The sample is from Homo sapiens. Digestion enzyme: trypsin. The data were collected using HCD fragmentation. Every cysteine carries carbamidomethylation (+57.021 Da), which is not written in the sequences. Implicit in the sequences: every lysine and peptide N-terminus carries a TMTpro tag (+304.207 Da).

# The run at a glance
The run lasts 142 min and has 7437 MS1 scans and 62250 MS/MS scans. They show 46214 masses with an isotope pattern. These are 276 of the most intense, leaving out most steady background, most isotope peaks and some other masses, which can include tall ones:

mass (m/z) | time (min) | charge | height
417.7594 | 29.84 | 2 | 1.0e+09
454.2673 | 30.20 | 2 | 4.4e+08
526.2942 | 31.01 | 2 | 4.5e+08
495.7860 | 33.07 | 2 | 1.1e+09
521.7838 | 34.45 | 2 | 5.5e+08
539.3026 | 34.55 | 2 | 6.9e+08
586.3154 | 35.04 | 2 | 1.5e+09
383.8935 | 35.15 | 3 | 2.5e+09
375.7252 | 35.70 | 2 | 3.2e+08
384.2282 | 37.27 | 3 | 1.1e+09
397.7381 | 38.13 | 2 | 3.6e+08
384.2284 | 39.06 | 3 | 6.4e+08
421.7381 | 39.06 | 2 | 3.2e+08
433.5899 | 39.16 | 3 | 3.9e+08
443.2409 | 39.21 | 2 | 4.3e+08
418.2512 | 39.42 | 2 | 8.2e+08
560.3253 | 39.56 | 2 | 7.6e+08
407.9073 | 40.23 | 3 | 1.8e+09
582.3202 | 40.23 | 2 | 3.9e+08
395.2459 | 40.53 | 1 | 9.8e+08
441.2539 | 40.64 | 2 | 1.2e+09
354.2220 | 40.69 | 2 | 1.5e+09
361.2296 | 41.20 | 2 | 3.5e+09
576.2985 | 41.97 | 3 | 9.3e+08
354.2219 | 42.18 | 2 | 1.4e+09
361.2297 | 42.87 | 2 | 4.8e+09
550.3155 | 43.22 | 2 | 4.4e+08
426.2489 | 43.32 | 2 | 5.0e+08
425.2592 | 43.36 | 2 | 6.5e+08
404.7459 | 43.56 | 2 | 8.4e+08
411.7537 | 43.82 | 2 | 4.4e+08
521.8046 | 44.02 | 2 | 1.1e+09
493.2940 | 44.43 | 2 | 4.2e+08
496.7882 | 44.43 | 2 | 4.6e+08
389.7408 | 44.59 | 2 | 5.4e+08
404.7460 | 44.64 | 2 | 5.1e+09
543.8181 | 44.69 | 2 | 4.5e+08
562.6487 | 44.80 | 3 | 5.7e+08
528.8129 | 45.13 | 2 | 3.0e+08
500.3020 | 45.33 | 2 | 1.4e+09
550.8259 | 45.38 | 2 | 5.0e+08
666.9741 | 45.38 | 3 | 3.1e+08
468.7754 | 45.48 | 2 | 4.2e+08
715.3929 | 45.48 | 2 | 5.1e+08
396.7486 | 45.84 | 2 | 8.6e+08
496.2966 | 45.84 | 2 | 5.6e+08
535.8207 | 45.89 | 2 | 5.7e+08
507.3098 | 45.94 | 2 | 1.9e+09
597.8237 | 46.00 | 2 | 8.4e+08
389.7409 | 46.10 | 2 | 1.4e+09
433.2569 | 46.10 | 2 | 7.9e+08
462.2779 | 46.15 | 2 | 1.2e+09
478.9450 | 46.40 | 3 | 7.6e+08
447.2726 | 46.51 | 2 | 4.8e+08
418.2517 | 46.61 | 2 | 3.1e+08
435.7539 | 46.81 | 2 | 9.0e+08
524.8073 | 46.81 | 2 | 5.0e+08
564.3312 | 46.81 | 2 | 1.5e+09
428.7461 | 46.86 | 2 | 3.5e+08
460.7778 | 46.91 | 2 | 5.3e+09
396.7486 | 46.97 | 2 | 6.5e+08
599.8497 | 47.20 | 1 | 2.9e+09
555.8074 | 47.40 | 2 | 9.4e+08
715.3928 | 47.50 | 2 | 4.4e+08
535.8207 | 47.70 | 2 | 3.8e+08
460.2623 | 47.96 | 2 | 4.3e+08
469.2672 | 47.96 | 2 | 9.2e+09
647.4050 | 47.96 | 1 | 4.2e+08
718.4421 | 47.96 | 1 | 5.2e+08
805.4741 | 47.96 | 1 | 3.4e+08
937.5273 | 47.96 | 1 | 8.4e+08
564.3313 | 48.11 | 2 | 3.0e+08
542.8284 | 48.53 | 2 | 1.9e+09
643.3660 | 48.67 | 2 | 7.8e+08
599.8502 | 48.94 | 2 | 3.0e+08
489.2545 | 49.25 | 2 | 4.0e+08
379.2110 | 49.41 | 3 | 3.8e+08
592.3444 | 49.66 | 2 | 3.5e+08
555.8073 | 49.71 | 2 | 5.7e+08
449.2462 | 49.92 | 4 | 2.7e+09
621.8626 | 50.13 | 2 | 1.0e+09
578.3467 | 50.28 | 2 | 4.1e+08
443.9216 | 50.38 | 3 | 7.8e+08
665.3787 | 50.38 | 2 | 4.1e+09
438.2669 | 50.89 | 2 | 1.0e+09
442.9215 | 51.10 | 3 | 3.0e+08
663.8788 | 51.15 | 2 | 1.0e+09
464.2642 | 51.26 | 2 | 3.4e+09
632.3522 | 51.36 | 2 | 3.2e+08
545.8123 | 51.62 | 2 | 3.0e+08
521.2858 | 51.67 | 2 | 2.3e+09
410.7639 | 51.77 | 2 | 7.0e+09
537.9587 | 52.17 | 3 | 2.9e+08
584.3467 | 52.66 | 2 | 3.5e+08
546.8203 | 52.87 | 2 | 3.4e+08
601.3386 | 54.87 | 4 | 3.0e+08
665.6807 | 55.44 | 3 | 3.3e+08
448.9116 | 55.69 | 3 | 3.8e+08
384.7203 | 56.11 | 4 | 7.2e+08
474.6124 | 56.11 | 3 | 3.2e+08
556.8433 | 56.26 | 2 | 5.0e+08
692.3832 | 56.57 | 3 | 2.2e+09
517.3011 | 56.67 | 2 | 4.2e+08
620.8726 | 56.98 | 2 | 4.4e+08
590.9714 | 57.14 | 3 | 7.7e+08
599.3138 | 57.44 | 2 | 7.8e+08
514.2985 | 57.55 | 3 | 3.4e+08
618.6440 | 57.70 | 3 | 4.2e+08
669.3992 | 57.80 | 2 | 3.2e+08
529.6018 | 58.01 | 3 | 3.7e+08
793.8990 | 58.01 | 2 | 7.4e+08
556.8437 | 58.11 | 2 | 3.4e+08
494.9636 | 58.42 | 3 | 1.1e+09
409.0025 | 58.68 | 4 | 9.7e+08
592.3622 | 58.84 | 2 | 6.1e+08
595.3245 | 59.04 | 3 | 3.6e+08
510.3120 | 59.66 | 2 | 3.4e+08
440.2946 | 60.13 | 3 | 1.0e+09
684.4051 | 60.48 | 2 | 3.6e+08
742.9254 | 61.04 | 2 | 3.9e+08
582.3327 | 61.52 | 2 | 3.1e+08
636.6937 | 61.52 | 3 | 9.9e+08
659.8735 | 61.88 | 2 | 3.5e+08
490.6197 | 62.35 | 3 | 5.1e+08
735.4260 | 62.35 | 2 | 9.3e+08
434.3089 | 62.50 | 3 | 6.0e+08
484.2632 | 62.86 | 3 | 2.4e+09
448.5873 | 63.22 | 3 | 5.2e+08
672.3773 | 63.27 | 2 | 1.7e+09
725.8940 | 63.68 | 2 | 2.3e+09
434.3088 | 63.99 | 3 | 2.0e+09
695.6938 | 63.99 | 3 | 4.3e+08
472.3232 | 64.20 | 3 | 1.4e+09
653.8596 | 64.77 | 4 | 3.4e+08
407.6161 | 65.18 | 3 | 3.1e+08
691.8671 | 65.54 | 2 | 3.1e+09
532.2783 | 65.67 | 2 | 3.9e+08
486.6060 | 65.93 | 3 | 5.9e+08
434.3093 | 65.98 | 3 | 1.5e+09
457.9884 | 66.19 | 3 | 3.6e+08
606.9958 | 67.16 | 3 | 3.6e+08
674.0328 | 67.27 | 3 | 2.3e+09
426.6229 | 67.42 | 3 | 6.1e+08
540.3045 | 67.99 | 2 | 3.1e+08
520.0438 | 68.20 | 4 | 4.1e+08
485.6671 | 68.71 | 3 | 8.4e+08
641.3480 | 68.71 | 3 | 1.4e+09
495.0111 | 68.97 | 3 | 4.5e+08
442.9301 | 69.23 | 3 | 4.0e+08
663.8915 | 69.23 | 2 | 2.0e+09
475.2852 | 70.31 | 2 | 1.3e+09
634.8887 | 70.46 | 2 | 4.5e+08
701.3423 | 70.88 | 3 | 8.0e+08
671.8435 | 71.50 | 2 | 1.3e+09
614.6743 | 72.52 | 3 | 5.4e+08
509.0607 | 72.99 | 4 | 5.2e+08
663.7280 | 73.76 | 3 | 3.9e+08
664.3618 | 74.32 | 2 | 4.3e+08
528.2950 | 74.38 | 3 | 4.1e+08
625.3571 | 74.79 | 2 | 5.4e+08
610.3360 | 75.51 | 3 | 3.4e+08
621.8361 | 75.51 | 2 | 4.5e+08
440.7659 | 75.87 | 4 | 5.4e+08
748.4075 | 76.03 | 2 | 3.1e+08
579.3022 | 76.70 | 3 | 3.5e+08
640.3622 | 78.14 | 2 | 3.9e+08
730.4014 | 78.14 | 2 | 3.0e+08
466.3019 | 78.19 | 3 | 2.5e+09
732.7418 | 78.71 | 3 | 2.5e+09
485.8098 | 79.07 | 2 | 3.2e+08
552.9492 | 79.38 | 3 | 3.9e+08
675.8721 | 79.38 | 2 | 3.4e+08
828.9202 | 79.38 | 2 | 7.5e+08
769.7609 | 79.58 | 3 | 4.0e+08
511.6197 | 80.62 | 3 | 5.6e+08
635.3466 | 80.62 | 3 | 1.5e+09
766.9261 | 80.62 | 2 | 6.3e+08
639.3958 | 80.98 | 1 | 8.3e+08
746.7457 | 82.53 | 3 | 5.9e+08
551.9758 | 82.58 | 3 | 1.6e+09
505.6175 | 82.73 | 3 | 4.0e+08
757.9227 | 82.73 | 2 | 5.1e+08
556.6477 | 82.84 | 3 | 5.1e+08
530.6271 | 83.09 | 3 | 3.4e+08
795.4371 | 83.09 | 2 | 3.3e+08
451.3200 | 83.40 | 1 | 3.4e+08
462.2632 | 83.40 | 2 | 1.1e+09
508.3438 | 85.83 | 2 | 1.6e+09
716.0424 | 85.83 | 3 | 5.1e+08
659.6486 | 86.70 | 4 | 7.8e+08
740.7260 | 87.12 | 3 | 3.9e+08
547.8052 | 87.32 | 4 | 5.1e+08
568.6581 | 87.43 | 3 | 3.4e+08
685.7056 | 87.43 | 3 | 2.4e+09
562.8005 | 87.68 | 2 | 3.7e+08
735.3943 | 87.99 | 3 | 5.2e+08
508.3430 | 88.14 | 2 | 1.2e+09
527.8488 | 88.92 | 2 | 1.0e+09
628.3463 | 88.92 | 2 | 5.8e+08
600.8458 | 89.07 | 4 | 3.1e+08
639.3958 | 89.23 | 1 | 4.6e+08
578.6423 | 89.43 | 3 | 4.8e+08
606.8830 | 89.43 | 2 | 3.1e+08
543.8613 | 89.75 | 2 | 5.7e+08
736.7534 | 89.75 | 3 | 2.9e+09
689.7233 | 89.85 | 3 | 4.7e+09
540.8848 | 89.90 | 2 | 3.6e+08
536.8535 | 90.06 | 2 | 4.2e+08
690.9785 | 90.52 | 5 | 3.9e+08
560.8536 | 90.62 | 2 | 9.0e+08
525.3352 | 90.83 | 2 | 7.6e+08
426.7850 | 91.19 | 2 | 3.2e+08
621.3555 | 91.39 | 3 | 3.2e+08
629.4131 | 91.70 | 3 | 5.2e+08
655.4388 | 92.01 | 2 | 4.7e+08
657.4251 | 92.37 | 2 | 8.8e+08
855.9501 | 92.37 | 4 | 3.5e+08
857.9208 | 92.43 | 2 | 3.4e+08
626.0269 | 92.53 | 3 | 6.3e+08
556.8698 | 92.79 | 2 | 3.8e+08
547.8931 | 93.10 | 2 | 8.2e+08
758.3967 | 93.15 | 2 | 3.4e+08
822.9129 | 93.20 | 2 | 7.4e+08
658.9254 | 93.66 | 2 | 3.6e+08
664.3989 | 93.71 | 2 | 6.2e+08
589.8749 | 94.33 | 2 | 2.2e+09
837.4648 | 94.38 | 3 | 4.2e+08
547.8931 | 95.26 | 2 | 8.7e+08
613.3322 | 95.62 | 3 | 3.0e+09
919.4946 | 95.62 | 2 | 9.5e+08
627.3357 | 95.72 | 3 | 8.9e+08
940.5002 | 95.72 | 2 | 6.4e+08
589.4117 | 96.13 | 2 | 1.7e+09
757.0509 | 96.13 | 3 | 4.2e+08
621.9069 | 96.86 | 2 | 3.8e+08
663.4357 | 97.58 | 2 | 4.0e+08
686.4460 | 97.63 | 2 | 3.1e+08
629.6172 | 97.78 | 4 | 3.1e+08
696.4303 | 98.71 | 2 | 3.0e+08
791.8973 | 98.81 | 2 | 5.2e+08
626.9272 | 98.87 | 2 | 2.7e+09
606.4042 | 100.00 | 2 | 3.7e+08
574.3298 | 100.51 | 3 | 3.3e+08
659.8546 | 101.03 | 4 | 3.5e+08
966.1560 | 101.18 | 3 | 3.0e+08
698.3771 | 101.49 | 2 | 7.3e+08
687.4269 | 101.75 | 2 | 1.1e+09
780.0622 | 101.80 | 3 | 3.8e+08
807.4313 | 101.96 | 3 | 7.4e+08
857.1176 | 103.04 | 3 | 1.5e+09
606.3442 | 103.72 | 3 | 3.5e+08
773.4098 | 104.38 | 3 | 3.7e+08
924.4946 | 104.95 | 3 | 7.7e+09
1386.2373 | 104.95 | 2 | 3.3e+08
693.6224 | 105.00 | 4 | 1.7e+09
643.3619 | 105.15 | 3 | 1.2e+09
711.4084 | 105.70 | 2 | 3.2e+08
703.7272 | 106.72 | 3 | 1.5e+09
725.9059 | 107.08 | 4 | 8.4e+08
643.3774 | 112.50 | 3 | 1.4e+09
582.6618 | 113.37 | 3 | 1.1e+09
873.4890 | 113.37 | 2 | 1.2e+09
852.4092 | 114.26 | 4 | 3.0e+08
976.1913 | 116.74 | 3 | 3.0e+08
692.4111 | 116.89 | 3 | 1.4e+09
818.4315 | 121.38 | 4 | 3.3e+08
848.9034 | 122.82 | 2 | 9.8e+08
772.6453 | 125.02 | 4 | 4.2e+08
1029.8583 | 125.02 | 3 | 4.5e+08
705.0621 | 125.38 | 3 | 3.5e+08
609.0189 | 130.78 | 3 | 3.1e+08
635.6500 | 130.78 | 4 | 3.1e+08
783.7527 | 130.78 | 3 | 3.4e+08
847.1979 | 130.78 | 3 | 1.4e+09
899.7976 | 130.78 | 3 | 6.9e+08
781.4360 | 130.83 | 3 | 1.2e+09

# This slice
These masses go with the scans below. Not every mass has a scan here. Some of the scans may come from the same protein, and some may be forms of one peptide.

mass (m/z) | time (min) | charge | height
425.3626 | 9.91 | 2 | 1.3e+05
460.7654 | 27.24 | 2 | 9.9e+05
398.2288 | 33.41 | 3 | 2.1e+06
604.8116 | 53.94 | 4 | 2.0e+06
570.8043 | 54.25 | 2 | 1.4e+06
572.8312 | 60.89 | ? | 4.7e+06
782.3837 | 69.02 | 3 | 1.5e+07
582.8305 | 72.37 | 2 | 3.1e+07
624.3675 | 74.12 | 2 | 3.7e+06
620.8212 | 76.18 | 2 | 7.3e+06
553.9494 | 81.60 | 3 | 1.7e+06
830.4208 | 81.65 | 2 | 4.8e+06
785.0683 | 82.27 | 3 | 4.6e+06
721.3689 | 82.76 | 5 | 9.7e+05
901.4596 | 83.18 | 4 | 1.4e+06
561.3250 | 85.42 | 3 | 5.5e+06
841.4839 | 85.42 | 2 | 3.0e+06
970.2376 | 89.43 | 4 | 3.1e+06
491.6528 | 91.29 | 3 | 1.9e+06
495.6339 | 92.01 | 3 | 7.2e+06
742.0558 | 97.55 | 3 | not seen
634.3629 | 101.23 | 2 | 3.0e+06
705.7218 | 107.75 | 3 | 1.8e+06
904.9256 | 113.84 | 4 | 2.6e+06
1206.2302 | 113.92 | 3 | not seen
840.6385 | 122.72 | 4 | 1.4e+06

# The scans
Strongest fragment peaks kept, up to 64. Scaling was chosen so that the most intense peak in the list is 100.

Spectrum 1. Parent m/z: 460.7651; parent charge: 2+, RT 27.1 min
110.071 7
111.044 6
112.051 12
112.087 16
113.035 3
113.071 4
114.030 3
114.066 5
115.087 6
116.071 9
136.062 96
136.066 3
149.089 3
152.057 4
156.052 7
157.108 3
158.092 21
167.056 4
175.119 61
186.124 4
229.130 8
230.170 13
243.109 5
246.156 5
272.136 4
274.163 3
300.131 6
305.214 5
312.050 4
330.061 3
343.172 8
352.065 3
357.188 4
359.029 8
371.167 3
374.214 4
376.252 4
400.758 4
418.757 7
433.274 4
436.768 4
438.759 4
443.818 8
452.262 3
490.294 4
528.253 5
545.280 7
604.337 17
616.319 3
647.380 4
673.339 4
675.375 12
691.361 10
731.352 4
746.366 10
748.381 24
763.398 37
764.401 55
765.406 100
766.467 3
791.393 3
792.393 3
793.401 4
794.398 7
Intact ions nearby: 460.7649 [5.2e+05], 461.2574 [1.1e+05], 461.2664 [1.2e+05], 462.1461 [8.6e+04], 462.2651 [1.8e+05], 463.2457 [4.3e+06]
Best hit: AGGGGAAR
ID confidence: confident
From: T-cell acute lymphocytic leukemia protein 1 (TAL1, P17542) (or a close relative)
Peaks accounted for:
| m/z | ion |
|---|---|
| 112.09 | Imm-R-NH3 |
| 157.11 | y1-H2O |
| 158.09 | y1-NH3 |
| 175.12 | y1 |
| 229.13 | y2-NH3 |
| 243.11 | GGGA internal |
| 246.16 | y2 |
| 305.21 | tag ion |
| 357.19 | y4-NH3 |
| 374.21 | y4 |
| 376.25 | b1 |
| 433.27 | b2 |
| 490.29 | b3 |
| 528.25 | y7-NH3 |
| 545.28 | y7 |
| 604.34 | b5 |
| 647.38 | a6 |
| 675.38 | b6 |

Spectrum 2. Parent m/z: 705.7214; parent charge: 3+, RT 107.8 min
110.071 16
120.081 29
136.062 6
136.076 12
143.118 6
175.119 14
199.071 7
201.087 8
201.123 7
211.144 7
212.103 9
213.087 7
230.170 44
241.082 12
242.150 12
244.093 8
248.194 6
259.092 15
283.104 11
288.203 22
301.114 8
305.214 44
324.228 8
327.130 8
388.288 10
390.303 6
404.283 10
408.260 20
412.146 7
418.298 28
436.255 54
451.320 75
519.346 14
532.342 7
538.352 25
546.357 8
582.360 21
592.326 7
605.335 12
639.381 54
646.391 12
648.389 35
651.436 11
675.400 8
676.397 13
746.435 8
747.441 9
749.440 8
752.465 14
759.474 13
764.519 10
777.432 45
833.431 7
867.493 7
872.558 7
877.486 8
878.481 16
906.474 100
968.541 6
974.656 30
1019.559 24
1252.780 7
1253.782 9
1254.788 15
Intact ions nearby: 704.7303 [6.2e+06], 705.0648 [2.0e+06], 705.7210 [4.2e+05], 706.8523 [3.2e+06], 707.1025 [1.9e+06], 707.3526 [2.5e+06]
Best hit: LTEEELQTDLGMK
ID confidence: confident
From: NAD(+) hydrolase SARM1 (SARM1, Q6SZW1)
Peaks accounted for:
| m/z | ion |
|---|---|
| 305.21 | tag ion |
| 390.30 | a1 |
| 418.30 | b1 |
| 451.32 | y1 |
| 519.35 | b2 |
| 582.36 | y2 |
| 639.38 | y3 |
| 648.39 | b3 |
| 749.44 | a4 |
| 752.47 | y4 |
| 777.43 | b4 |
| 867.49 | y5 |
| 878.48 | a5 |
| 906.47 | b5 |
| 968.54 | y6 |
| 1019.56 | b6 |
Apparently also in the isolation window: MPILISK, charge 2, m/z 705.46; its peaks: y2 538.35, b3 646.39, y3 651.44, b4 759.47, y4 764.52, b5 872.56, y6 974.66

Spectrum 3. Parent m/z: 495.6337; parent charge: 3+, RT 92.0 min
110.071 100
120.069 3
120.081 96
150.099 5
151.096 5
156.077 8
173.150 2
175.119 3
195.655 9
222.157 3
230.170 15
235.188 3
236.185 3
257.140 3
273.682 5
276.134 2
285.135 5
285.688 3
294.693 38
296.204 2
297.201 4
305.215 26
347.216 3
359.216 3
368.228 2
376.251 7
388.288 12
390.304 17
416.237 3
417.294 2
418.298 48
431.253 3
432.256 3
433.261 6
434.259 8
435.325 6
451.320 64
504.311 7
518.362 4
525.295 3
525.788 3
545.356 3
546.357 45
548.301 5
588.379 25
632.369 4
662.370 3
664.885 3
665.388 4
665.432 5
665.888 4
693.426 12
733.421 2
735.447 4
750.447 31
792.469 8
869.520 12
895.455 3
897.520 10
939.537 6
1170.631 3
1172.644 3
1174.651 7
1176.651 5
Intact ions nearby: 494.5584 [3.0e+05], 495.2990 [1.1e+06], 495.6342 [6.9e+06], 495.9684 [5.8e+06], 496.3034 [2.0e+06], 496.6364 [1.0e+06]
Best hit: IQFGFHK
ID confidence: confident
From: Serine/threonine/tyrosine-interacting-like protein 2 (STYXL2, Q5VZP5)
Peaks accounted for:
| m/z | ion |
|---|---|
| 110.07 | Imm-H |
| 120.08 | Imm-F |
| 257.14 | FH-CO internal |
| 276.13 | QF internal |
| 285.14 | FH internal |
| 294.69 | y2++ |
| 305.22 | tag ion |
| 368.23 | y3++ |
| 390.30 | a1 |
| 418.30 | b1 |
| 451.32 | y1 |
| 518.36 | a2 |
| 525.79 | y6-NH3++ |
| 546.36 | b2 |
| 588.38 | y2 |
| 665.43 | a3 |
| 693.43 | b3 |
| 733.42 | b4-NH3 |
| 735.45 | y3 |
| 750.45 | b4 |
| 792.47 | y4 |
| 869.52 | a5 |
| 897.52 | b5 |
| 939.54 | y5 |

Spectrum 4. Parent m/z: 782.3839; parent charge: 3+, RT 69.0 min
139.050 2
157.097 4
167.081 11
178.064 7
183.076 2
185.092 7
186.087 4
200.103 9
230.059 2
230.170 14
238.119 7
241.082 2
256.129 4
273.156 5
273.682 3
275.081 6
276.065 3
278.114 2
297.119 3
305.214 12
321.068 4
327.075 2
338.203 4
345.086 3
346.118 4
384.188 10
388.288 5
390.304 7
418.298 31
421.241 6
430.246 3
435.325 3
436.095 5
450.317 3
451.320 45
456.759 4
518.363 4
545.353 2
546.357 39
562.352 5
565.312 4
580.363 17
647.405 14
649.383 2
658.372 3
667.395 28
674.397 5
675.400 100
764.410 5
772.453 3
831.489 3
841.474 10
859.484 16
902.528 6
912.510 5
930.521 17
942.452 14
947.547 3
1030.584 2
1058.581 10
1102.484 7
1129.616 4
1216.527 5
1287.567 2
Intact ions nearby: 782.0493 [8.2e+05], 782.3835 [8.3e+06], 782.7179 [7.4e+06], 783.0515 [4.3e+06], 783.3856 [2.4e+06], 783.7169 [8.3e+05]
Best hit: LQEPSAQANCCDSEK
ID confidence: confident
From: EMILIN-2 (EMILIN2, Q9BXX0)
Peaks accounted for:
| m/z | ion |
|---|---|
| 157.10 | PS-CO internal |
| 167.08 | PS-H2O internal |
| 185.09 | PS internal |
| 186.09 | AN internal |
| 200.10 | AQ internal |
| 238.12 | PSA-H2O internal |
| 256.13 | PSA internal |
| 275.08 | NC internal |
| 276.07 | CD internal |
| 305.21 | tag ion |
| 321.07 | CC internal |
| 346.12 | ANC internal |
| 384.19 | PSAQ internal |
| 390.30 | a1 |
| 418.30 | b1 |
| 436.10 | CCD internal |
| 451.32 | y1 |
| 518.36 | a2 |
| 546.36 | b2 |
| 562.35 | y2-H2O |
| 580.36 | y2 |
| 647.41 | a3 |
| 649.38 | y3-H2O |
| 658.37 | b3-NH3 |
| 667.40 | y3 |
| 675.40 | b3 |
| 764.41 | y4-H2O |
| 772.45 | b4 |
| 831.49 | a5 |
| 841.47 | b5-H2O |
| 859.48 | b5 |
| 902.53 | a6 |
| 912.51 | b6-H2O |
| 930.52 | b6 |
| 942.45 | y5 |
| 1030.58 | a7 |
| 1058.58 | b7 |
| 1102.48 | y6 |
| 1129.62 | b8 |
| 1216.53 | y7 |
| 1287.57 | y8 |

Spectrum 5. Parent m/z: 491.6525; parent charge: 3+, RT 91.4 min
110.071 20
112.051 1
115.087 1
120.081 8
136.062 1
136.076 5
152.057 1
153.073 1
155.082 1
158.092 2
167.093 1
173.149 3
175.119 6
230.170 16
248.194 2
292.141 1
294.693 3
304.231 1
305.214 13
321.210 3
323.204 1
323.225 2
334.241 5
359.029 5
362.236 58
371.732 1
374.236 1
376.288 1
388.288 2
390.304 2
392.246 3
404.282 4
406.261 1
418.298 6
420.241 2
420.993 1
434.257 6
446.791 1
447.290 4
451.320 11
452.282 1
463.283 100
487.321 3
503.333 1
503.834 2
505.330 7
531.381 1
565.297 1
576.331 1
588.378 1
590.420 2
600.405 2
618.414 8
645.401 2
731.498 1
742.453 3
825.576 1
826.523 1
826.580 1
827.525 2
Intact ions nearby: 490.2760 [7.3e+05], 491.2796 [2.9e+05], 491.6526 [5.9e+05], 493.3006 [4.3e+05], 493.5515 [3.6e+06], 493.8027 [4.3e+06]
Best hit: LSLLPGHK
ID confidence: confident
From: Protein-glucosylgalactosylhydroxylysine glucosidase (PGGHG, Q32M88)
Peaks accounted for:
| m/z | ion |
|---|---|
| 110.07 | Imm-H |
| 292.14 | PGH internal |
| 294.69 | y2++ |
| 305.21 | tag ion |
| 323.20 | y3++ |
| 371.73 | y4++ |
| 390.30 | a1 |
| 418.30 | b1 |
| 451.32 | y1 |
| 487.32 | b2-H2O |
| 505.33 | b2 |
| 588.38 | y2 |
| 590.42 | a3 |
| 600.41 | b3-H2O |
| 618.41 | b3 |
| 645.40 | y3 |
| 731.50 | b4 |
| 742.45 | y4 |

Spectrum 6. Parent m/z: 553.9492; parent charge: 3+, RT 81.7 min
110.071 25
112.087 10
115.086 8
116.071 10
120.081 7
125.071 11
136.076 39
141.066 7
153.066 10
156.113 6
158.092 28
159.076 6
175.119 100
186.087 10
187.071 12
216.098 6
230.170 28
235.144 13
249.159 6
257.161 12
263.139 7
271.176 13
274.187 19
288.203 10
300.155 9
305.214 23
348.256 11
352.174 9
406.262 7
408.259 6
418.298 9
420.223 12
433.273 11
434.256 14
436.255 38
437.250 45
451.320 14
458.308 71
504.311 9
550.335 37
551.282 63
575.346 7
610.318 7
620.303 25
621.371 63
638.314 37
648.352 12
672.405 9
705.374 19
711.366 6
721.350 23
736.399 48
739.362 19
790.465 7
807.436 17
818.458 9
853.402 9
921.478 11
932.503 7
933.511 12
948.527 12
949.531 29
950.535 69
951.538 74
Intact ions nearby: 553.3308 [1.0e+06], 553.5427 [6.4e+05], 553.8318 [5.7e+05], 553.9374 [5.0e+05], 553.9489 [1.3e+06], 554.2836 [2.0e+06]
Best hit: MDSTNADALYVR
ID confidence: confident
From: DnaJ homolog subfamily C member 7 (DNAJC7, Q99615)
Peaks accounted for:
| m/z | ion |
|---|---|
| 112.09 | Imm-R-NH3 |
| 136.08 | Imm-Y |
| 158.09 | y1-NH3 |
| 159.08 | AD-CO internal |
| 175.12 | y1 |
| 186.09 | NA internal |
| 187.07 | AD internal |
| 216.10 | TN internal |
| 235.14 | YV-CO internal |
| 257.16 | y2-NH3 |
| 263.14 | YV internal |
| 274.19 | y2 |
| 300.16 | DAL internal |
| 305.21 | tag ion |
| 408.26 | a1 |
| 420.22 | y3-NH3 |
| 436.26 | b1 |
| 437.25 | y3 |
| 550.34 | y4 |
| 551.28 | b2 |
| 610.32 | a3 |
| 620.30 | b3-H2O |
| 621.37 | y5 |
| 638.31 | b3 |
| 711.37 | a4 |
| 721.35 | b4-H2O |
| 736.40 | y6 |
| 739.36 | b4 |
| 807.44 | y7 |
| 853.40 | b5 |
| 921.48 | y8 |

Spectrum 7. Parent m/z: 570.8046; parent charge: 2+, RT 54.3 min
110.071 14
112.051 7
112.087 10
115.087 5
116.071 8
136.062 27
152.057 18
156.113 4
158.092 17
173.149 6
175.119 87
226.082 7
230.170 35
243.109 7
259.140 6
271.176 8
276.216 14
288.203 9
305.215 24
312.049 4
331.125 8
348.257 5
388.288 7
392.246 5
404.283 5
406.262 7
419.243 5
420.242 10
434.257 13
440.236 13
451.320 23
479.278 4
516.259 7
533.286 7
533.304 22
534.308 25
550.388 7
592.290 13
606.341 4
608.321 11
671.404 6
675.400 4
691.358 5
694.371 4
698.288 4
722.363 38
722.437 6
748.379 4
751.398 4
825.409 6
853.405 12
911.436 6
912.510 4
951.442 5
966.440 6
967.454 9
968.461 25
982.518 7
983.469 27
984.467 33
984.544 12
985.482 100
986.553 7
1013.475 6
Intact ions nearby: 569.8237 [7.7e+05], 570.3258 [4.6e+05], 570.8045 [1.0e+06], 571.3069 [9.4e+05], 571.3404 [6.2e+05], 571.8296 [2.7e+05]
Best hit: SSENMIR
ID confidence: confident
From: Phospholipase D1 (PLD1, Q13393)
Peaks accounted for:
| m/z | ion |
|---|---|
| 112.09 | Imm-R-NH3 |
| 158.09 | y1-NH3 |
| 175.12 | y1 |
| 271.18 | y2-NH3 |
| 288.20 | y2 |
| 305.22 | tag ion |
| 331.13 | SEN internal |
| 392.25 | b1 |
| 419.24 | y3 |
| 479.28 | b2 |
| 516.26 | y4-NH3 |
| 533.29 | y4 |
| 608.32 | b3 |
| 694.37 | a4 |
| 722.36 | b4 |
| 825.41 | a5 |
| 853.41 | b5 |

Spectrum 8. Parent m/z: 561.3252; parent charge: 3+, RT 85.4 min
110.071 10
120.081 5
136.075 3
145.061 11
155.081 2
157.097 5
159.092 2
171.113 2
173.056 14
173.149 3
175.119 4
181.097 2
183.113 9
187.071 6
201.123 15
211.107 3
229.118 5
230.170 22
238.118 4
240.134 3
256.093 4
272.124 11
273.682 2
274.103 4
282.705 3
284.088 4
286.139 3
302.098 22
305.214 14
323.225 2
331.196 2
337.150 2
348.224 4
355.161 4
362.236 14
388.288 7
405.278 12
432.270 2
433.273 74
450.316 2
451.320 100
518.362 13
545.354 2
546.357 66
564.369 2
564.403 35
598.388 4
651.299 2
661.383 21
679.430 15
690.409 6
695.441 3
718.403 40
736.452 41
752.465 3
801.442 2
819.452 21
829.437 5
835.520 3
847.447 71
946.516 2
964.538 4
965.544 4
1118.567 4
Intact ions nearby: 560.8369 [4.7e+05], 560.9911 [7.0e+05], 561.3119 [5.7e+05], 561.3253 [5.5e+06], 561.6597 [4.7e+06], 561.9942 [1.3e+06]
Best hit: GAIN[Deamidated]GEVGDLK
ID confidence: confident
From: EMILIN-2 (EMILIN2, Q9BXX0)
Peaks accounted for:
| m/z | ion |
|---|---|
| 145.06 | N[Deamidated]G-CO internal |
| 157.10 | VG internal |
| 173.06 | N[Deamidated]G internal |
| 187.07 | GE internal |
| 201.12 | IN[Deamidated]-CO internal |
| 229.12 | IN[Deamidated] internal |
| 272.12 | VGD internal |
| 282.71 | y2++ |
| 284.09 | N[Deamidated]GE-H2O internal |
| 286.14 | IN[Deamidated]G internal |
| 302.10 | N[Deamidated]GE internal |
| 305.21 | tag ion |
| 362.24 | b1 |
| 405.28 | a2 |
| 433.27 | b2 |
| 451.32 | y1 |
| 518.36 | a3 |
| 546.36 | b3 |
| 564.40 | y2 |
| 661.38 | b4 |
| 679.43 | y3 |
| 690.41 | a5 |
| 718.40 | b5 |
| 736.45 | y4 |
| 819.45 | a6 |
| 829.44 | b6-H2O |
| 835.52 | y5 |
| 847.45 | b6 |
| 946.52 | b7 |
| 1118.57 | b9 |

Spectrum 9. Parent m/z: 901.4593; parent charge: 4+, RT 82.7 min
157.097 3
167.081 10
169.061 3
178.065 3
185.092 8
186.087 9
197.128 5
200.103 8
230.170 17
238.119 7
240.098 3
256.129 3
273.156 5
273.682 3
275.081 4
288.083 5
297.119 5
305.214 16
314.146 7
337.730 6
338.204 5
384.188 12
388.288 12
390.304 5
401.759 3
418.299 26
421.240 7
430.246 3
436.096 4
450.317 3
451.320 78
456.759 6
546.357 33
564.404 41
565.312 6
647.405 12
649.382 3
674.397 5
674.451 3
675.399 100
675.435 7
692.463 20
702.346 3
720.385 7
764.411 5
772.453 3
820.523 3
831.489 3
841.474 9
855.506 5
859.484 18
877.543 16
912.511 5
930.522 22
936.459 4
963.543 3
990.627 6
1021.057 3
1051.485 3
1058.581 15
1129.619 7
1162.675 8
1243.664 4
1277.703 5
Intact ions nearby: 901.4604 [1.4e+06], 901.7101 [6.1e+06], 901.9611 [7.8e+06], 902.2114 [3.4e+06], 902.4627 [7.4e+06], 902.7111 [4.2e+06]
Relative to scan 4, this peptide measures about 1257.68 Da heavier. Recurring here: that scan's b2, b3, b4, b5, b6, b7, b8 and y1.
Best hit: LQEPSAQANCCDSEKNGDIGQQIK
ID confidence: fairly confident
From: EMILIN-2 (EMILIN2, Q9BXX0)
Peaks accounted for:
| m/z | ion |
|---|---|
| 157.10 | PS-CO internal |
| 167.08 | PS-H2O internal |
| 185.09 | PS internal |
| 186.09 | AN internal |
| 200.10 | AQ internal |
| 238.12 | PSA-H2O internal |
| 256.13 | PSA internal |
| 275.08 | NC internal |
| 305.21 | tag ion |
| 314.15 | QAN internal |
| 384.19 | PSAQ internal |
| 390.30 | a1 |
| 418.30 | b1 |
| 436.10 | CCD internal |
| 451.32 | y1 |
| 546.36 | b2 |
| 564.40 | y2 |
| 647.41 | a3 |
| 649.38 | SEK internal |
| 674.45 | y3-H2O |
| 675.40 | b3 |
| 675.44 | y3-NH3 |
| 692.46 | y3 |
| 764.41 | DSEK internal |
| 772.45 | b4 |
| 820.52 | y4 |
| 831.49 | a5 |
| 841.47 | b5-H2O |
| 859.48 | b5 |
| 877.54 | y5 |
| 912.51 | b6-H2O |
| 930.52 | b6 |
| 990.63 | y6 |
| 1058.58 | b7 |
| 1129.62 | b8 |
| 1162.68 | y8 |
| 1243.66 | b9 |

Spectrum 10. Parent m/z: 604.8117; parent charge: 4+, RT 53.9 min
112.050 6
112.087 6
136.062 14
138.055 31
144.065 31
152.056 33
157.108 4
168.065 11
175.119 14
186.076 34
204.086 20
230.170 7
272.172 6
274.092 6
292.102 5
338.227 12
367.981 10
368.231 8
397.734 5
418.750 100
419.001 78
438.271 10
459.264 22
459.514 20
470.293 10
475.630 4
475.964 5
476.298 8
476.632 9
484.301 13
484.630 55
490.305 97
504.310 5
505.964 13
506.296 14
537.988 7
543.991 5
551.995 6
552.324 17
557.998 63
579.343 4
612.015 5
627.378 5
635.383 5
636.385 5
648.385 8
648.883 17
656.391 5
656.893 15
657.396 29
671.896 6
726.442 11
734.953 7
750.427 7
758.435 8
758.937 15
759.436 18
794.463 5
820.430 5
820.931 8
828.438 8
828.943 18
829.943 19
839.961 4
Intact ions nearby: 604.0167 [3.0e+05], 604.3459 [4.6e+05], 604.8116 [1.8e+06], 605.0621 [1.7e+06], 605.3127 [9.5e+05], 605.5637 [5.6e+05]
Best hit: unassigned

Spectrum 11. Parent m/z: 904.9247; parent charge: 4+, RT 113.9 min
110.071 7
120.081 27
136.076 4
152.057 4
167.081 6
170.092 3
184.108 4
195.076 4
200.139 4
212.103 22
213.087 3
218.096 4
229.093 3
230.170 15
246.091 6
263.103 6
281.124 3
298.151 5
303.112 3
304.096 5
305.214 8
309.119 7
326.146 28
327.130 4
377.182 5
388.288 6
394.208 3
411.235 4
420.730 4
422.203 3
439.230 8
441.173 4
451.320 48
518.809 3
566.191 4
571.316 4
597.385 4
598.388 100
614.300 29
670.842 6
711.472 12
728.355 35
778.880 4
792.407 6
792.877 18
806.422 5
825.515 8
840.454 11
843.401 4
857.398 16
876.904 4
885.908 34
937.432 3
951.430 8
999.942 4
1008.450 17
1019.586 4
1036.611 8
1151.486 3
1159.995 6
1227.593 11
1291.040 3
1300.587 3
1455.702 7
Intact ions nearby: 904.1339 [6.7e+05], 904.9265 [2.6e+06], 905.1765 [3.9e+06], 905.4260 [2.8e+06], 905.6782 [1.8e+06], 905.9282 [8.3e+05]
Best hit: TRYDSGQDLDEEGMNMGDFDPNNIFK
ID confidence: confident
From: DnaJ homolog subfamily C member 7 (DNAJC7, Q99615)
Peaks accounted for:
| m/z | ion |
|---|---|
| 120.08 | Imm-F |
| 136.08 | Imm-Y |
| 184.11 | PN-CO internal |
| 212.10 | PN internal |
| 213.09 | DP internal |
| 218.10 | MN-CO internal |
| 229.09 | NN internal |
| 246.09 | MN internal |
| 263.10 | DF internal |
| 303.11 | GMN internal |
| 304.10 | MGD internal |
| 305.21 | tag ion |
| 326.15 | PNN internal |
| 327.13 | DPN internal |
| 420.73 | b4++ |
| 439.23 | PNNI internal |
| 441.17 | DPNN internal |
| 451.32 | y1 |
| 518.81 | y6++ |
| 598.39 | y2 |
| 614.30 | b8++ |
| 670.84 | b9++ |
| 711.47 | y3 |
| 728.36 | b10++ |
| 792.88 | b11++ |
| 825.52 | y4 |
| 840.45 | b4 |
| 857.40 | b12++ |
| 876.90 | b13-H2O++ |
| 885.91 | b13++ |
| 951.43 | b14++ |
| 999.94 | b15-NH3++ |
| 1008.45 | b15++ |
| 1019.59 | y6-NH3 |
| 1036.61 | y6 |
| 1151.49 | b18-NH3++ |
| 1160.00 | b18++ |
| 1227.59 | b8 |
| 1291.04 | b20++ |
| 1455.70 | b10 |

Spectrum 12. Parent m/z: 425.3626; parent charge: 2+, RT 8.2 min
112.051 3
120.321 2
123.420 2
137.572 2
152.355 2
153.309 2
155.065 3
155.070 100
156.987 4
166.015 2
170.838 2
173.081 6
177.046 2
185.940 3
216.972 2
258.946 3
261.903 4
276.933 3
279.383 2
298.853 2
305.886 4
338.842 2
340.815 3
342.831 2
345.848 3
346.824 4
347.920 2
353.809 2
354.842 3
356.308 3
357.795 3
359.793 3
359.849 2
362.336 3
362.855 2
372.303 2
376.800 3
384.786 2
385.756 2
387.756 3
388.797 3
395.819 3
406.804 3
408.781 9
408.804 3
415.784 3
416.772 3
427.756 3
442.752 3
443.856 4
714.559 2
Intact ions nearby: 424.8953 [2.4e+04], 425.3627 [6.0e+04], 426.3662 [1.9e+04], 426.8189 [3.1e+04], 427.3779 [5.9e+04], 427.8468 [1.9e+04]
Best hit: none found

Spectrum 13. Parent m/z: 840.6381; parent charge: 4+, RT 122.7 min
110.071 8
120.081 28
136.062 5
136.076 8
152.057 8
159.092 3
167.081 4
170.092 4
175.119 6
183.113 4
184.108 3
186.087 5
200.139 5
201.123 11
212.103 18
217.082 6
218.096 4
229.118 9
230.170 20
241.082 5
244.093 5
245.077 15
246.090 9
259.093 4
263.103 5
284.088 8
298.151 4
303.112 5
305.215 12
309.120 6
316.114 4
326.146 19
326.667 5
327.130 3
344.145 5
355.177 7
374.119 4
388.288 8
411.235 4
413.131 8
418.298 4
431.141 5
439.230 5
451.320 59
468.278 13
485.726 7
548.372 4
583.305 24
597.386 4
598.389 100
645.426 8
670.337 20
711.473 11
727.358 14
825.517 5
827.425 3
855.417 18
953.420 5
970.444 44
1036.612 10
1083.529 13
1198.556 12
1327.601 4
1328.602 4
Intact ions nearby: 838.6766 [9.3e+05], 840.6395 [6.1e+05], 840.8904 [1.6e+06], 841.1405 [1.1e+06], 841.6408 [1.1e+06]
Relative to scan 11, this peptide measures about 257.15 Da lighter. The peaks in common include scan 11's y1, y2, y3, y4 and y6. Moved by the same mass: scan 11's b4 to 583.31 (b2 here), b8 to 970.44 (b6 here), b10 to 1198.56 (b8 here).
Best hit: YDSGQDLDEEGMNMGDFDPNNIFK
ID confidence: confident
From: DnaJ homolog subfamily C member 7 (DNAJC7, Q99615)
Peaks accounted for:
| m/z | ion |
|---|---|
| 120.08 | Imm-F |
| 136.08 | Imm-Y |
| 184.11 | PN-CO internal |
| 186.09 | GQ internal |
| 201.12 | DL-CO internal |
| 212.10 | PN internal |
| 217.08 | DE-CO internal |
| 218.10 | MN-CO internal |
| 229.12 | DL internal |
| 241.08 | EE-H2O internal |
| 244.09 | QD internal |
| 245.08 | DE internal |
| 246.09 | MN internal |
| 259.09 | EE internal |
| 263.10 | DF internal |
| 303.11 | GMN internal |
| 305.22 | tag ion |
| 316.11 | EEG internal |
| 326.15 | PNN internal |
| 327.13 | DPN internal |
| 344.15 | DLD internal |
| 374.12 | DEE internal |
| 431.14 | DEEG internal |
| 439.23 | PNNI internal |
| 451.32 | y1 |
| 468.28 | b1 |
| 583.31 | b2 |
| 598.39 | y2 |
| 670.34 | b3 |
| 711.47 | y3 |
| 727.36 | b4 |
| 825.52 | y4 |
| 827.43 | a5 |
| 855.42 | b5 |
| 953.42 | b6-NH3 |
| 970.44 | b6 |
| 1036.61 | y6 |
| 1083.53 | b7 |
| 1198.56 | b8 |
| 1327.60 | b9 |
| 1328.60 | b9 isotope |

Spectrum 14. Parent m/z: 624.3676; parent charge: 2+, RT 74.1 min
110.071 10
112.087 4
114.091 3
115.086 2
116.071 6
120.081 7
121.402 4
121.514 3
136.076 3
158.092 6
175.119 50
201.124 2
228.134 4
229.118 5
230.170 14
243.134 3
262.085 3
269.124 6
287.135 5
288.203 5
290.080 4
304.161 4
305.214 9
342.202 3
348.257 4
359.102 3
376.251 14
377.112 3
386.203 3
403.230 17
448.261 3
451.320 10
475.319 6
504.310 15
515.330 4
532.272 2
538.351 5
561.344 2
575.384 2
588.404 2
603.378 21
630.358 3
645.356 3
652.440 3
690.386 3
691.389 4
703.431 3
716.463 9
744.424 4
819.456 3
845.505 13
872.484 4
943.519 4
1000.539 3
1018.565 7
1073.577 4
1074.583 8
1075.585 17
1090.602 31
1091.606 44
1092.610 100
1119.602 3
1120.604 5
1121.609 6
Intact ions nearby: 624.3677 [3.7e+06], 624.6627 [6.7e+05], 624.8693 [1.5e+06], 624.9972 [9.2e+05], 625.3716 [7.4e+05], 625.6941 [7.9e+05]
Best hit: AQVLEVER
ID confidence: confident
From: Phospholipase D1 (PLD1, Q13393)
Peaks accounted for:
| m/z | ion |
|---|---|
| 112.09 | Imm-R-NH3 |
| 158.09 | y1-NH3 |
| 175.12 | y1 |
| 287.14 | y2-NH3 |
| 304.16 | y2 |
| 305.21 | tag ion |
| 342.20 | VLE internal |
| 348.26 | a1 |
| 376.25 | b1 |
| 386.20 | y3-NH3 |
| 403.23 | y3 |
| 504.31 | b2 |
| 532.27 | y4 |
| 575.38 | a3 |
| 603.38 | b3 |
| 645.36 | y5 |
| 716.46 | b4 |
| 744.42 | y6 |
| 845.51 | b5 |
| 872.48 | y7 |

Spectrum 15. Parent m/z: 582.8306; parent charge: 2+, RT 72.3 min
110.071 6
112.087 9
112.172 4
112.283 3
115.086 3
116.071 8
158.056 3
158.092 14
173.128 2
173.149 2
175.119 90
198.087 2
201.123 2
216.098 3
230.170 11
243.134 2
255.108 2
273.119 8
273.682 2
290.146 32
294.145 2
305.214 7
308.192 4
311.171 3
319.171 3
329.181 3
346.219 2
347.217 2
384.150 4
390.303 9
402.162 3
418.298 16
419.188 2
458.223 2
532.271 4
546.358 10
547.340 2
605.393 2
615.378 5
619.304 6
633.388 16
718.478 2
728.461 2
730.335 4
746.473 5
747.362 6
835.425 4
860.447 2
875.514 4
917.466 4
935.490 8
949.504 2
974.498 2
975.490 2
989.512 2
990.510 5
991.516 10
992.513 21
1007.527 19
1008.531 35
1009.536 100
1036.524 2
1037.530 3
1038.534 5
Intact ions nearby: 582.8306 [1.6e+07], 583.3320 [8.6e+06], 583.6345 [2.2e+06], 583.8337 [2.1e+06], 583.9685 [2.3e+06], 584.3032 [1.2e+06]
Best hit: IQSLEDR
ID confidence: confident
From: EMILIN-2 (EMILIN2, Q9BXX0)
Peaks accounted for:
| m/z | ion |
|---|---|
| 112.09 | Imm-R-NH3 |
| 158.09 | y1-NH3 |
| 173.13 | SL-CO internal |
| 175.12 | y1 |
| 198.09 | QS-H2O internal |
| 201.12 | SL internal |
| 216.10 | QS internal |
| 243.13 | LE internal |
| 273.12 | y2-NH3 |
| 290.15 | y2 |
| 305.21 | tag ion |
| 311.17 | QSL-H2O internal |
| 329.18 | QSL internal |
| 390.30 | a1 |
| 402.16 | y3-NH3 |
| 418.30 | b1 |
| 419.19 | y3 |
| 458.22 | QSLE internal |
| 532.27 | y4 |
| 546.36 | b2 |
| 605.39 | a3 |
| 615.38 | b3-H2O |
| 619.30 | y5 |
| 633.39 | b3 |
| 718.48 | a4 |
| 728.46 | b4-H2O |
| 730.34 | y6-NH3 |
| 746.47 | b4 |
| 747.36 | y6 |
| 875.51 | b5 |

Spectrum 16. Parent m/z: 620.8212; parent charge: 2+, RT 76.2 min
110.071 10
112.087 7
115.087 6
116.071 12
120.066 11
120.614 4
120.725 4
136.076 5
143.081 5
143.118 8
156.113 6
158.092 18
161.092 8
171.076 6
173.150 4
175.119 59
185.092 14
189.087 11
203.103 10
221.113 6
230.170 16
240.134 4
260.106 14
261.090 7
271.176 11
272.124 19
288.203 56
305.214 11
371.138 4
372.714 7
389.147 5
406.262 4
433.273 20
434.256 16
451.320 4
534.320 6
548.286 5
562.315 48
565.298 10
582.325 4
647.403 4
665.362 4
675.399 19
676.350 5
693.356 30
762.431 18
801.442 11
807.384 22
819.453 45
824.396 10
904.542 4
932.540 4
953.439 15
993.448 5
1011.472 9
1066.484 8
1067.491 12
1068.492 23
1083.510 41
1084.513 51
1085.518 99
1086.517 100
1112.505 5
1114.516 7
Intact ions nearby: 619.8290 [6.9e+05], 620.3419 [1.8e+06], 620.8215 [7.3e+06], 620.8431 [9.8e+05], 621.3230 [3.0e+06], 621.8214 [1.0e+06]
Best hit: EMQMELR
ID confidence: confident
From: Serine/threonine/tyrosine-interacting-like protein 2 (STYXL2, Q5VZP5)
Peaks accounted for:
| m/z | ion |
|---|---|
| 112.09 | Imm-R-NH3 |
| 158.09 | y1-NH3 |
| 175.12 | y1 |
| 271.18 | y2-NH3 |
| 288.20 | y2 |
| 305.21 | tag ion |
| 371.14 | QME-H2O internal |
| 389.15 | QME internal |
| 406.26 | a1 |
| 434.26 | b1 |
| 548.29 | y4 |
| 565.30 | b2 |
| 665.36 | a3 |
| 676.35 | y5 |
| 693.36 | b3 |
| 807.38 | y6 |
| 824.40 | b4 |
| 953.44 | b5 |

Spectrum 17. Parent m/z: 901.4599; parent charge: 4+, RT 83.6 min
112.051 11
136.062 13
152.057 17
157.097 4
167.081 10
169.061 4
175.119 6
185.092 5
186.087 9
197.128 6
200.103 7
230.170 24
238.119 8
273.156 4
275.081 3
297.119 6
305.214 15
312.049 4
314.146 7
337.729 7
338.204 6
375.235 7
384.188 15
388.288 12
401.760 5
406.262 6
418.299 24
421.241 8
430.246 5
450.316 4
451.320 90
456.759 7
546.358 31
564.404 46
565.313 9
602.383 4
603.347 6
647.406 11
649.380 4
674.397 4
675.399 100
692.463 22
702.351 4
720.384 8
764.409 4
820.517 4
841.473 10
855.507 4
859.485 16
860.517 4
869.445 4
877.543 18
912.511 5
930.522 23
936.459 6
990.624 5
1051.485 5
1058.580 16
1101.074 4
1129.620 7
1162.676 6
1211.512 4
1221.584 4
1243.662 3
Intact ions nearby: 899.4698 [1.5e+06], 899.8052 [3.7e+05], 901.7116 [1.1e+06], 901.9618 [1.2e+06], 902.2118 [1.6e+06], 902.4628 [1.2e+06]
The same precursor as scan 9. Recurring here: that scan's b9, y1, y2, y3, y4, y5, y6 and y8.
Best hit: LQEPSAQANCCDSEKNGDIGQQIK
ID confidence: fairly confident
From: EMILIN-2 (EMILIN2, Q9BXX0)
Peaks accounted for:
| m/z | ion |
|---|---|
| 157.10 | PS-CO internal |
| 167.08 | PS-H2O internal |
| 185.09 | PS internal |
| 186.09 | AN internal |
| 200.10 | AQ internal |
| 275.08 | NC internal |
| 305.21 | tag ion |
| 314.15 | QAN internal |
| 384.19 | PSAQ internal |
| 418.30 | b1 |
| 451.32 | y1 |
| 546.36 | b2 |
| 564.40 | y2 |
| 647.41 | a3 |
| 649.38 | SEK internal |
| 675.40 | b3 |
| 692.46 | y3 |
| 764.41 | DSEK internal |
| 820.52 | y4 |
| 841.47 | b5-H2O |
| 859.49 | b5 |
| 860.52 | y5-NH3 |
| 877.54 | y5 |
| 912.51 | b6-H2O |
| 930.52 | b6 |
| 990.62 | y6 |
| 1058.58 | b7 |
| 1129.62 | b8 |
| 1162.68 | y8 |
| 1243.66 | b9 |

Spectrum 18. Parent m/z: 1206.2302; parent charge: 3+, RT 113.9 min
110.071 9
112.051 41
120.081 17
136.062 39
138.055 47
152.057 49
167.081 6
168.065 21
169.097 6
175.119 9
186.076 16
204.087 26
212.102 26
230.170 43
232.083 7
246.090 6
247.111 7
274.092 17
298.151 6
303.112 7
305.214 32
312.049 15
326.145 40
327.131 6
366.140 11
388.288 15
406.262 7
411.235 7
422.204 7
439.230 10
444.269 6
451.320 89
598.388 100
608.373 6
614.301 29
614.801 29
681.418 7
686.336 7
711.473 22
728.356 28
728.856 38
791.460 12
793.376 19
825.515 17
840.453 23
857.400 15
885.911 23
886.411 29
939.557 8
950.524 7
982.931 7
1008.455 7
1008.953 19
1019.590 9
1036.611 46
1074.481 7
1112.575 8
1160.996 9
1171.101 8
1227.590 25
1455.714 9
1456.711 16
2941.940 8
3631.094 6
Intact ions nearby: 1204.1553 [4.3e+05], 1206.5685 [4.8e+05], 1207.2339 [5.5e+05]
Same neutral mass as scan 11, in a different charge state and at about the same time. The peaks in common include scan 11's b12++, b13++, b15++, y1, y2, y3, y4 and y6.
Best hit: TRYDSGQDLDEEGMNMGDFDPNNIFK
ID confidence: confident
From: DnaJ homolog subfamily C member 7 (DNAJC7, Q99615)
Peaks accounted for:
| m/z | ion |
|---|---|
| 120.08 | Imm-F |
| 303.11 | GMN internal |
| 305.21 | tag ion |
| 326.15 | PNN internal |
| 327.13 | DPN internal |
| 406.26 | b1 |
| 439.23 | PNNI internal |
| 451.32 | y1 |
| 598.39 | y2 |
| 614.30 | b8++ |
| 614.80 | b8++ isotope |
| 711.47 | y3 |
| 728.36 | b10++ |
| 728.86 | b10++ isotope |
| 825.52 | y4 |
| 840.45 | b4 |
| 857.40 | b12++ |
| 885.91 | b13++ |
| 886.41 | b13++ isotope |
| 939.56 | y5 |
| 1008.46 | b15++ |
| 1019.59 | y6-NH3 |
| 1036.61 | y6 |
| 1112.58 | b7 |
| 1227.59 | b8 |
| 1455.71 | b10 |

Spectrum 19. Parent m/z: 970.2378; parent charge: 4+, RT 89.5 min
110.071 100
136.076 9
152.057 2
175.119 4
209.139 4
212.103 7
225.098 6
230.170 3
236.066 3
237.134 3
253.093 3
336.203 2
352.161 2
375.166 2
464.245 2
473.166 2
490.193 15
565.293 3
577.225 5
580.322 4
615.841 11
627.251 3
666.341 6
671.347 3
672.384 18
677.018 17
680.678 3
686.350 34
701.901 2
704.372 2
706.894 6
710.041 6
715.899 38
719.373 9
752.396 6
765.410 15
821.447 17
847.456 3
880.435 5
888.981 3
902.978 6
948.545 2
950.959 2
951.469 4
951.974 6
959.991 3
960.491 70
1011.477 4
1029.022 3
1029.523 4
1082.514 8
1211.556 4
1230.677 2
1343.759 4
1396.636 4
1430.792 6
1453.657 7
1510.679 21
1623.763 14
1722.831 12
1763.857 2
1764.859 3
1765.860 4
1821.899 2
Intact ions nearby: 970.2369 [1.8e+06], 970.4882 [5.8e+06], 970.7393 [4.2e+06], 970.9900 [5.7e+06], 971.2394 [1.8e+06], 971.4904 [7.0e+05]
Best hit: TERPVNSAALSPNYDHVVLGGGQEAMDVTTTSTR
ID confidence: confident
From: Eukaryotic translation initiation factor 3 subunit I (EIF3I, Q13347)
Peaks accounted for:
| m/z | ion |
|---|---|
| 110.07 | Imm-H |
| 136.08 | Imm-Y |
| 175.12 | y1 |
| 209.14 | HV-CO internal |
| 212.10 | PN internal |
| 225.10 | DH-CO internal |
| 237.13 | HV internal |
| 253.09 | DH internal |
| 336.20 | HVV internal |
| 352.16 | DHV internal |
| 375.17 | PNY internal |
| 464.25 | y4 |
| 490.19 | PNYD internal |
| 565.29 | y5 |
| 580.32 | b8++ |
| 615.84 | b9++ |
| 627.25 | PNYDH internal |
| 666.34 | y6 |
| 672.38 | b10++ |
| 686.35 | b16+++ |
| 706.89 | b11-H2O++ |
| 715.90 | b11++ |
| 719.37 | b17+++ |
| 752.40 | b18+++ |
| 765.41 | y7 |
| 821.45 | b13++ |
| 880.44 | y8 |
| 902.98 | b14++ |
| 951.97 | b15-NH3++ |
| 960.49 | b15++ |
| 1011.48 | y9 |
| 1029.02 | b16++ |
| 1029.52 | b16++ isotope |
| 1082.51 | y10 |
| 1211.56 | y11 |
| 1230.68 | b9 |
| 1343.76 | b10 |
| 1396.64 | y13 |
| 1430.79 | b11 |
| 1453.66 | y14 |
| 1510.68 | y15 |
| 1623.76 | y16 |
| 1722.83 | y17 |
| 1821.90 | y18 |

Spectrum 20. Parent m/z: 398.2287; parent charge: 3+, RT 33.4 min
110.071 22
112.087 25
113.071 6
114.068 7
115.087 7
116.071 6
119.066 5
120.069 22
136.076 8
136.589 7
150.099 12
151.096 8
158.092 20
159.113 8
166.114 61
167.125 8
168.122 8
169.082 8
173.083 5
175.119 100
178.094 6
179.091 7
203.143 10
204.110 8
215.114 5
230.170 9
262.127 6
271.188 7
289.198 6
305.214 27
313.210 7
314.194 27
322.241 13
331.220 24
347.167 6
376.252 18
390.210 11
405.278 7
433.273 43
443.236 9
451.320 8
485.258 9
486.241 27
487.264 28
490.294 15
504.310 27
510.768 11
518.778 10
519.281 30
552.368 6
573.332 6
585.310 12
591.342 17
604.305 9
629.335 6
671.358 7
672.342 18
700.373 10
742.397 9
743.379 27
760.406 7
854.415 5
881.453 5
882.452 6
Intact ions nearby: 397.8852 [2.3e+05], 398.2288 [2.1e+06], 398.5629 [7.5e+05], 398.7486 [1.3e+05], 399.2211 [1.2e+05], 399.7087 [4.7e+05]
Best hit: QASVGDRR
ID confidence: confident
From: Potassium voltage-gated channel subfamily KQT member 5 (KCNQ5, Q9NR82)
Peaks accounted for:
| m/z | ion |
|---|---|
| 112.09 | Imm-R-NH3 |
| 158.09 | y1-NH3 |
| 166.11 | y2++ |
| 175.12 | y1 |
| 215.11 | y3-NH3++ |
| 305.21 | tag ion |
| 313.21 | y2-H2O |
| 314.19 | y2-NH3 |
| 331.22 | y2 |
| 405.28 | a1 |
| 433.27 | b1 |
| 485.26 | y4-H2O |
| 486.24 | y4-NH3 |
| 504.31 | b2 |
| 573.33 | b3-H2O |
| 585.31 | y5-NH3 |
| 591.34 | b3 |
| 671.36 | y6-H2O |
| 672.34 | y6-NH3 |
| 742.40 | y7-H2O |
| 743.38 | y7-NH3 |
| 760.41 | y7 |

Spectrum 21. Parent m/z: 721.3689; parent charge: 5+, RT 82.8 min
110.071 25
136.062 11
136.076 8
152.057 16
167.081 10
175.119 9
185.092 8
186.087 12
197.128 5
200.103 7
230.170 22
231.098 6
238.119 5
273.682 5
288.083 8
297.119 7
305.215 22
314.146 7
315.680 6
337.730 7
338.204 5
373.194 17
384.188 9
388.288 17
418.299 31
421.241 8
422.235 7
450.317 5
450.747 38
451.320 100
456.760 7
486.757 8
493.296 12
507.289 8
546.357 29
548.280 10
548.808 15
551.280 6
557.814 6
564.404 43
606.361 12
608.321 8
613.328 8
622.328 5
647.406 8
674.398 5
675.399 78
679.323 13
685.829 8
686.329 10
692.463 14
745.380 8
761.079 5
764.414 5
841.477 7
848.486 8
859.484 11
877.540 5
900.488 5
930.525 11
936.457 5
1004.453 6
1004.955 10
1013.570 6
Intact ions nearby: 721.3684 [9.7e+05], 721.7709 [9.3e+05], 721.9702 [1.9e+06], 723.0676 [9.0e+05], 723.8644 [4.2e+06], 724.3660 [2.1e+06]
Same neutral mass as scan 9, at another charge and at about the same time. The peaks in common include that scan's b2, b3, b5, b6, y1, y2, y3 and y5.
Best hit: LQEPSAQANCCDSEKNGDIGQQIK
ID confidence: fairly confident
From: EMILIN-2 (EMILIN2, Q9BXX0)
Peaks accounted for:
| m/z | ion |
|---|---|
| 305.22 | tag ion |
| 314.15 | QAN internal |
| 384.19 | PSAQ internal |
| 418.30 | b1 |
| 451.32 | y1 |
| 546.36 | b2 |
| 564.40 | y2 |
| 647.41 | a3 |
| 675.40 | b3 |
| 692.46 | y3 |
| 764.41 | DSEK internal |
| 841.48 | b5-H2O |
| 859.48 | b5 |
| 877.54 | y5 |
| 930.53 | b6 |

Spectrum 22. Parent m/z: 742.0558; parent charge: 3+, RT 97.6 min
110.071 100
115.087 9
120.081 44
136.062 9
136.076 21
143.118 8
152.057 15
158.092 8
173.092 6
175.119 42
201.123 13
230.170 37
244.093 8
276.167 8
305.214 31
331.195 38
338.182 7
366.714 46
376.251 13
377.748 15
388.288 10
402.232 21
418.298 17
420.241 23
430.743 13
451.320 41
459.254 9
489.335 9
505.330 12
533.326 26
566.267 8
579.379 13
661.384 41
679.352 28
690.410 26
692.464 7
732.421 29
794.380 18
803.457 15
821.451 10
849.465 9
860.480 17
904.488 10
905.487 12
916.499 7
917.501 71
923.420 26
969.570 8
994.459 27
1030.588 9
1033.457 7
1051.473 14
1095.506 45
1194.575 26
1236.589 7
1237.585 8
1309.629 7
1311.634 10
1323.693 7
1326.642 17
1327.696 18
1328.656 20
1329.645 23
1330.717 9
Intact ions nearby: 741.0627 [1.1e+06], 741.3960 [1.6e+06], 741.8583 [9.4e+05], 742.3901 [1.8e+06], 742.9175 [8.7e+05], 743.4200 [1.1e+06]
Best hit: DIQAAGGIVTAEDLNNYR
ID confidence: confident
From: Glutathione hydrolase 1 proenzyme (GGT1, P19440) (or a close relative)
Peaks accounted for:
| m/z | ion |
|---|---|
| 136.08 | Imm-Y |
| 158.09 | y1-NH3 |
| 175.12 | y1 |
| 305.21 | tag ion |
| 338.18 | y2 |
| 420.24 | b1 |
| 505.33 | a2 |
| 533.33 | b2 |
| 566.27 | y4 |
| 661.38 | b3 |
| 679.35 | y5 |
| 732.42 | b4 |
| 794.38 | y6 |
| 803.46 | b5 |
| 860.48 | b6 |
| 917.50 | b7 |
| 923.42 | y7 |
| 994.46 | y8 |
| 1030.59 | b8 |
| 1095.51 | y9 |
| 1194.58 | y10 |
Apparently also in the isolation window: ALSNMM[Oxidation]HFGGYIQK, charge 3, m/z 741.06; its peaks: y1 451.32, b2 489.34, y2 579.38, b4 690.41, y3 692.46, b5 821.45, y6 969.57, b9 1309.63

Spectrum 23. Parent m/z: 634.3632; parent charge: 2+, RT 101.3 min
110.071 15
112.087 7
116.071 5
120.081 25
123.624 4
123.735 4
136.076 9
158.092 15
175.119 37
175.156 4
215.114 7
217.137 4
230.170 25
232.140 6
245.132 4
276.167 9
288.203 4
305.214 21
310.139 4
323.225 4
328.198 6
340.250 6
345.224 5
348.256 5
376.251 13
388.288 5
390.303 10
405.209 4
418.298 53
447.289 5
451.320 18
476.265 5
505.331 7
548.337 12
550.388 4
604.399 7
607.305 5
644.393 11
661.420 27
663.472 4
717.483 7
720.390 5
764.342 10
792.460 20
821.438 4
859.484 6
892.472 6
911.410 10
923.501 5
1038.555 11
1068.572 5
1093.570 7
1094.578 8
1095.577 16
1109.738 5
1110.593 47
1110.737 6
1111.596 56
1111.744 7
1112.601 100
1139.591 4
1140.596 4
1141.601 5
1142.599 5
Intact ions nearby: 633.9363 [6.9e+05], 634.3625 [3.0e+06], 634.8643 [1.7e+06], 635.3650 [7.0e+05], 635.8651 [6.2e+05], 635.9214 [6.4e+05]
Best hit: AATLMMLGR
ID confidence: confident
From: DnaJ homolog subfamily C member 7 (DNAJC7, Q99615)
Peaks accounted for:
| m/z | ion |
|---|---|
| 112.09 | Imm-R-NH3 |
| 158.09 | y1-NH3 |
| 175.12 | y1 |
| 215.11 | y2-NH3 |
| 232.14 | y2 |
| 305.21 | tag ion |
| 328.20 | y3-NH3 |
| 345.22 | y3 |
| 348.26 | a1 |
| 376.25 | b1 |
| 447.29 | b2 |
| 476.27 | y4 |
| 548.34 | b3 |
| 607.31 | y5 |
| 661.42 | b4 |
| 720.39 | y6 |
| 792.46 | b5 |
| 821.44 | y7 |
| 892.47 | y8 |
| 923.50 | b6 |

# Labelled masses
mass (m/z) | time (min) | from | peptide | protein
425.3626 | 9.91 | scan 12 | unknown | -
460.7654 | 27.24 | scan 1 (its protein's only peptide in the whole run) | AGGGGAAR | TAL1 (or a close relative) (rests on one peptide)
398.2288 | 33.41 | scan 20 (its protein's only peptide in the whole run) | QASVGDRR | KCNQ5 (rests on one peptide)
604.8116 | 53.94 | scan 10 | unknown | -
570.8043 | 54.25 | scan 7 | SSENMIR | PLD1
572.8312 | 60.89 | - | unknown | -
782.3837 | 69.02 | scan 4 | LQEPSAQANCCDSEK | EMILIN2
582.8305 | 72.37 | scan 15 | IQSLEDR | EMILIN2
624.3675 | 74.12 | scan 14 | AQVLEVER | PLD1
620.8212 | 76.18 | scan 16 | EMQMELR | STYXL2
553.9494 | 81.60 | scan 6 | MDSTNADALYVR | DNAJC7
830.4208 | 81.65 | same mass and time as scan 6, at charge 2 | MDSTNADALYVR | DNAJC7
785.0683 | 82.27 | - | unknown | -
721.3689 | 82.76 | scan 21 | LQEPSAQANCCDSEKNGDIGQQIK | EMILIN2
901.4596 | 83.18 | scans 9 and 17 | LQEPSAQANCCDSEKNGDIGQQIK | EMILIN2
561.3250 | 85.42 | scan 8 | GAIN[Deamidated]GEVGDLK | EMILIN2
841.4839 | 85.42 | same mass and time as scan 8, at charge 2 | GAIN[Deamidated]GEVGDLK | EMILIN2
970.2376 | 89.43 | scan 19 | TERPVNSAALSPNYDHVVLGGGQEAMDVTTTSTR | EIF3I
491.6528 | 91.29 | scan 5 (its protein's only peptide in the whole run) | LSLLPGHK | PGGHG (rests on one peptide)
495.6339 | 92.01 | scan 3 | IQFGFHK | STYXL2
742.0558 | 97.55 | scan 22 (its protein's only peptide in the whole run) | DIQAAGGIVTAEDLNNYR | GGT1 (or a close relative) (rests on one peptide)
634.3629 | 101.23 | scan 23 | AATLMMLGR | DNAJC7
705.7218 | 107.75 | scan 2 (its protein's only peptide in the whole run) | LTEEELQTDLGMK | SARM1 (rests on one peptide)
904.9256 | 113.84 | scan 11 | TRYDSGQDLDEEGMNMGDFDPNNIFK | DNAJC7
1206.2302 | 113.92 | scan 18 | TRYDSGQDLDEEGMNMGDFDPNNIFK | DNAJC7
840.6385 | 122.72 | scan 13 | YDSGQDLDEEGMNMGDFDPNNIFK | DNAJC7

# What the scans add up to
- Scans 3 and 16: 2 peptides of Serine/threonine/tyrosine-interacting-like protein 2 (STYXL2, Q5VZP5). These scans cover residues 552-558 and 842-848 of its 1158 residues.
- Scans 4, 8, 9, 15, 17 and 21: 4 peptides of EMILIN-2 (EMILIN2, Q9BXX0). These scans cover residues 387-410, 477-487 and 494-500 of its 1053 residues.
- Scans 6, 11, 13, 18 and 23: 4 peptides of DnaJ homolog subfamily C member 7 (DNAJC7, Q99615). These scans cover residues 69-77, 205-216 and 445-470 of its 494 residues.
- Scans 7 and 14: 2 peptides of Phospholipase D1 (PLD1, Q13393). These scans cover residues 83-90 and 166-172 of its 1074 residues.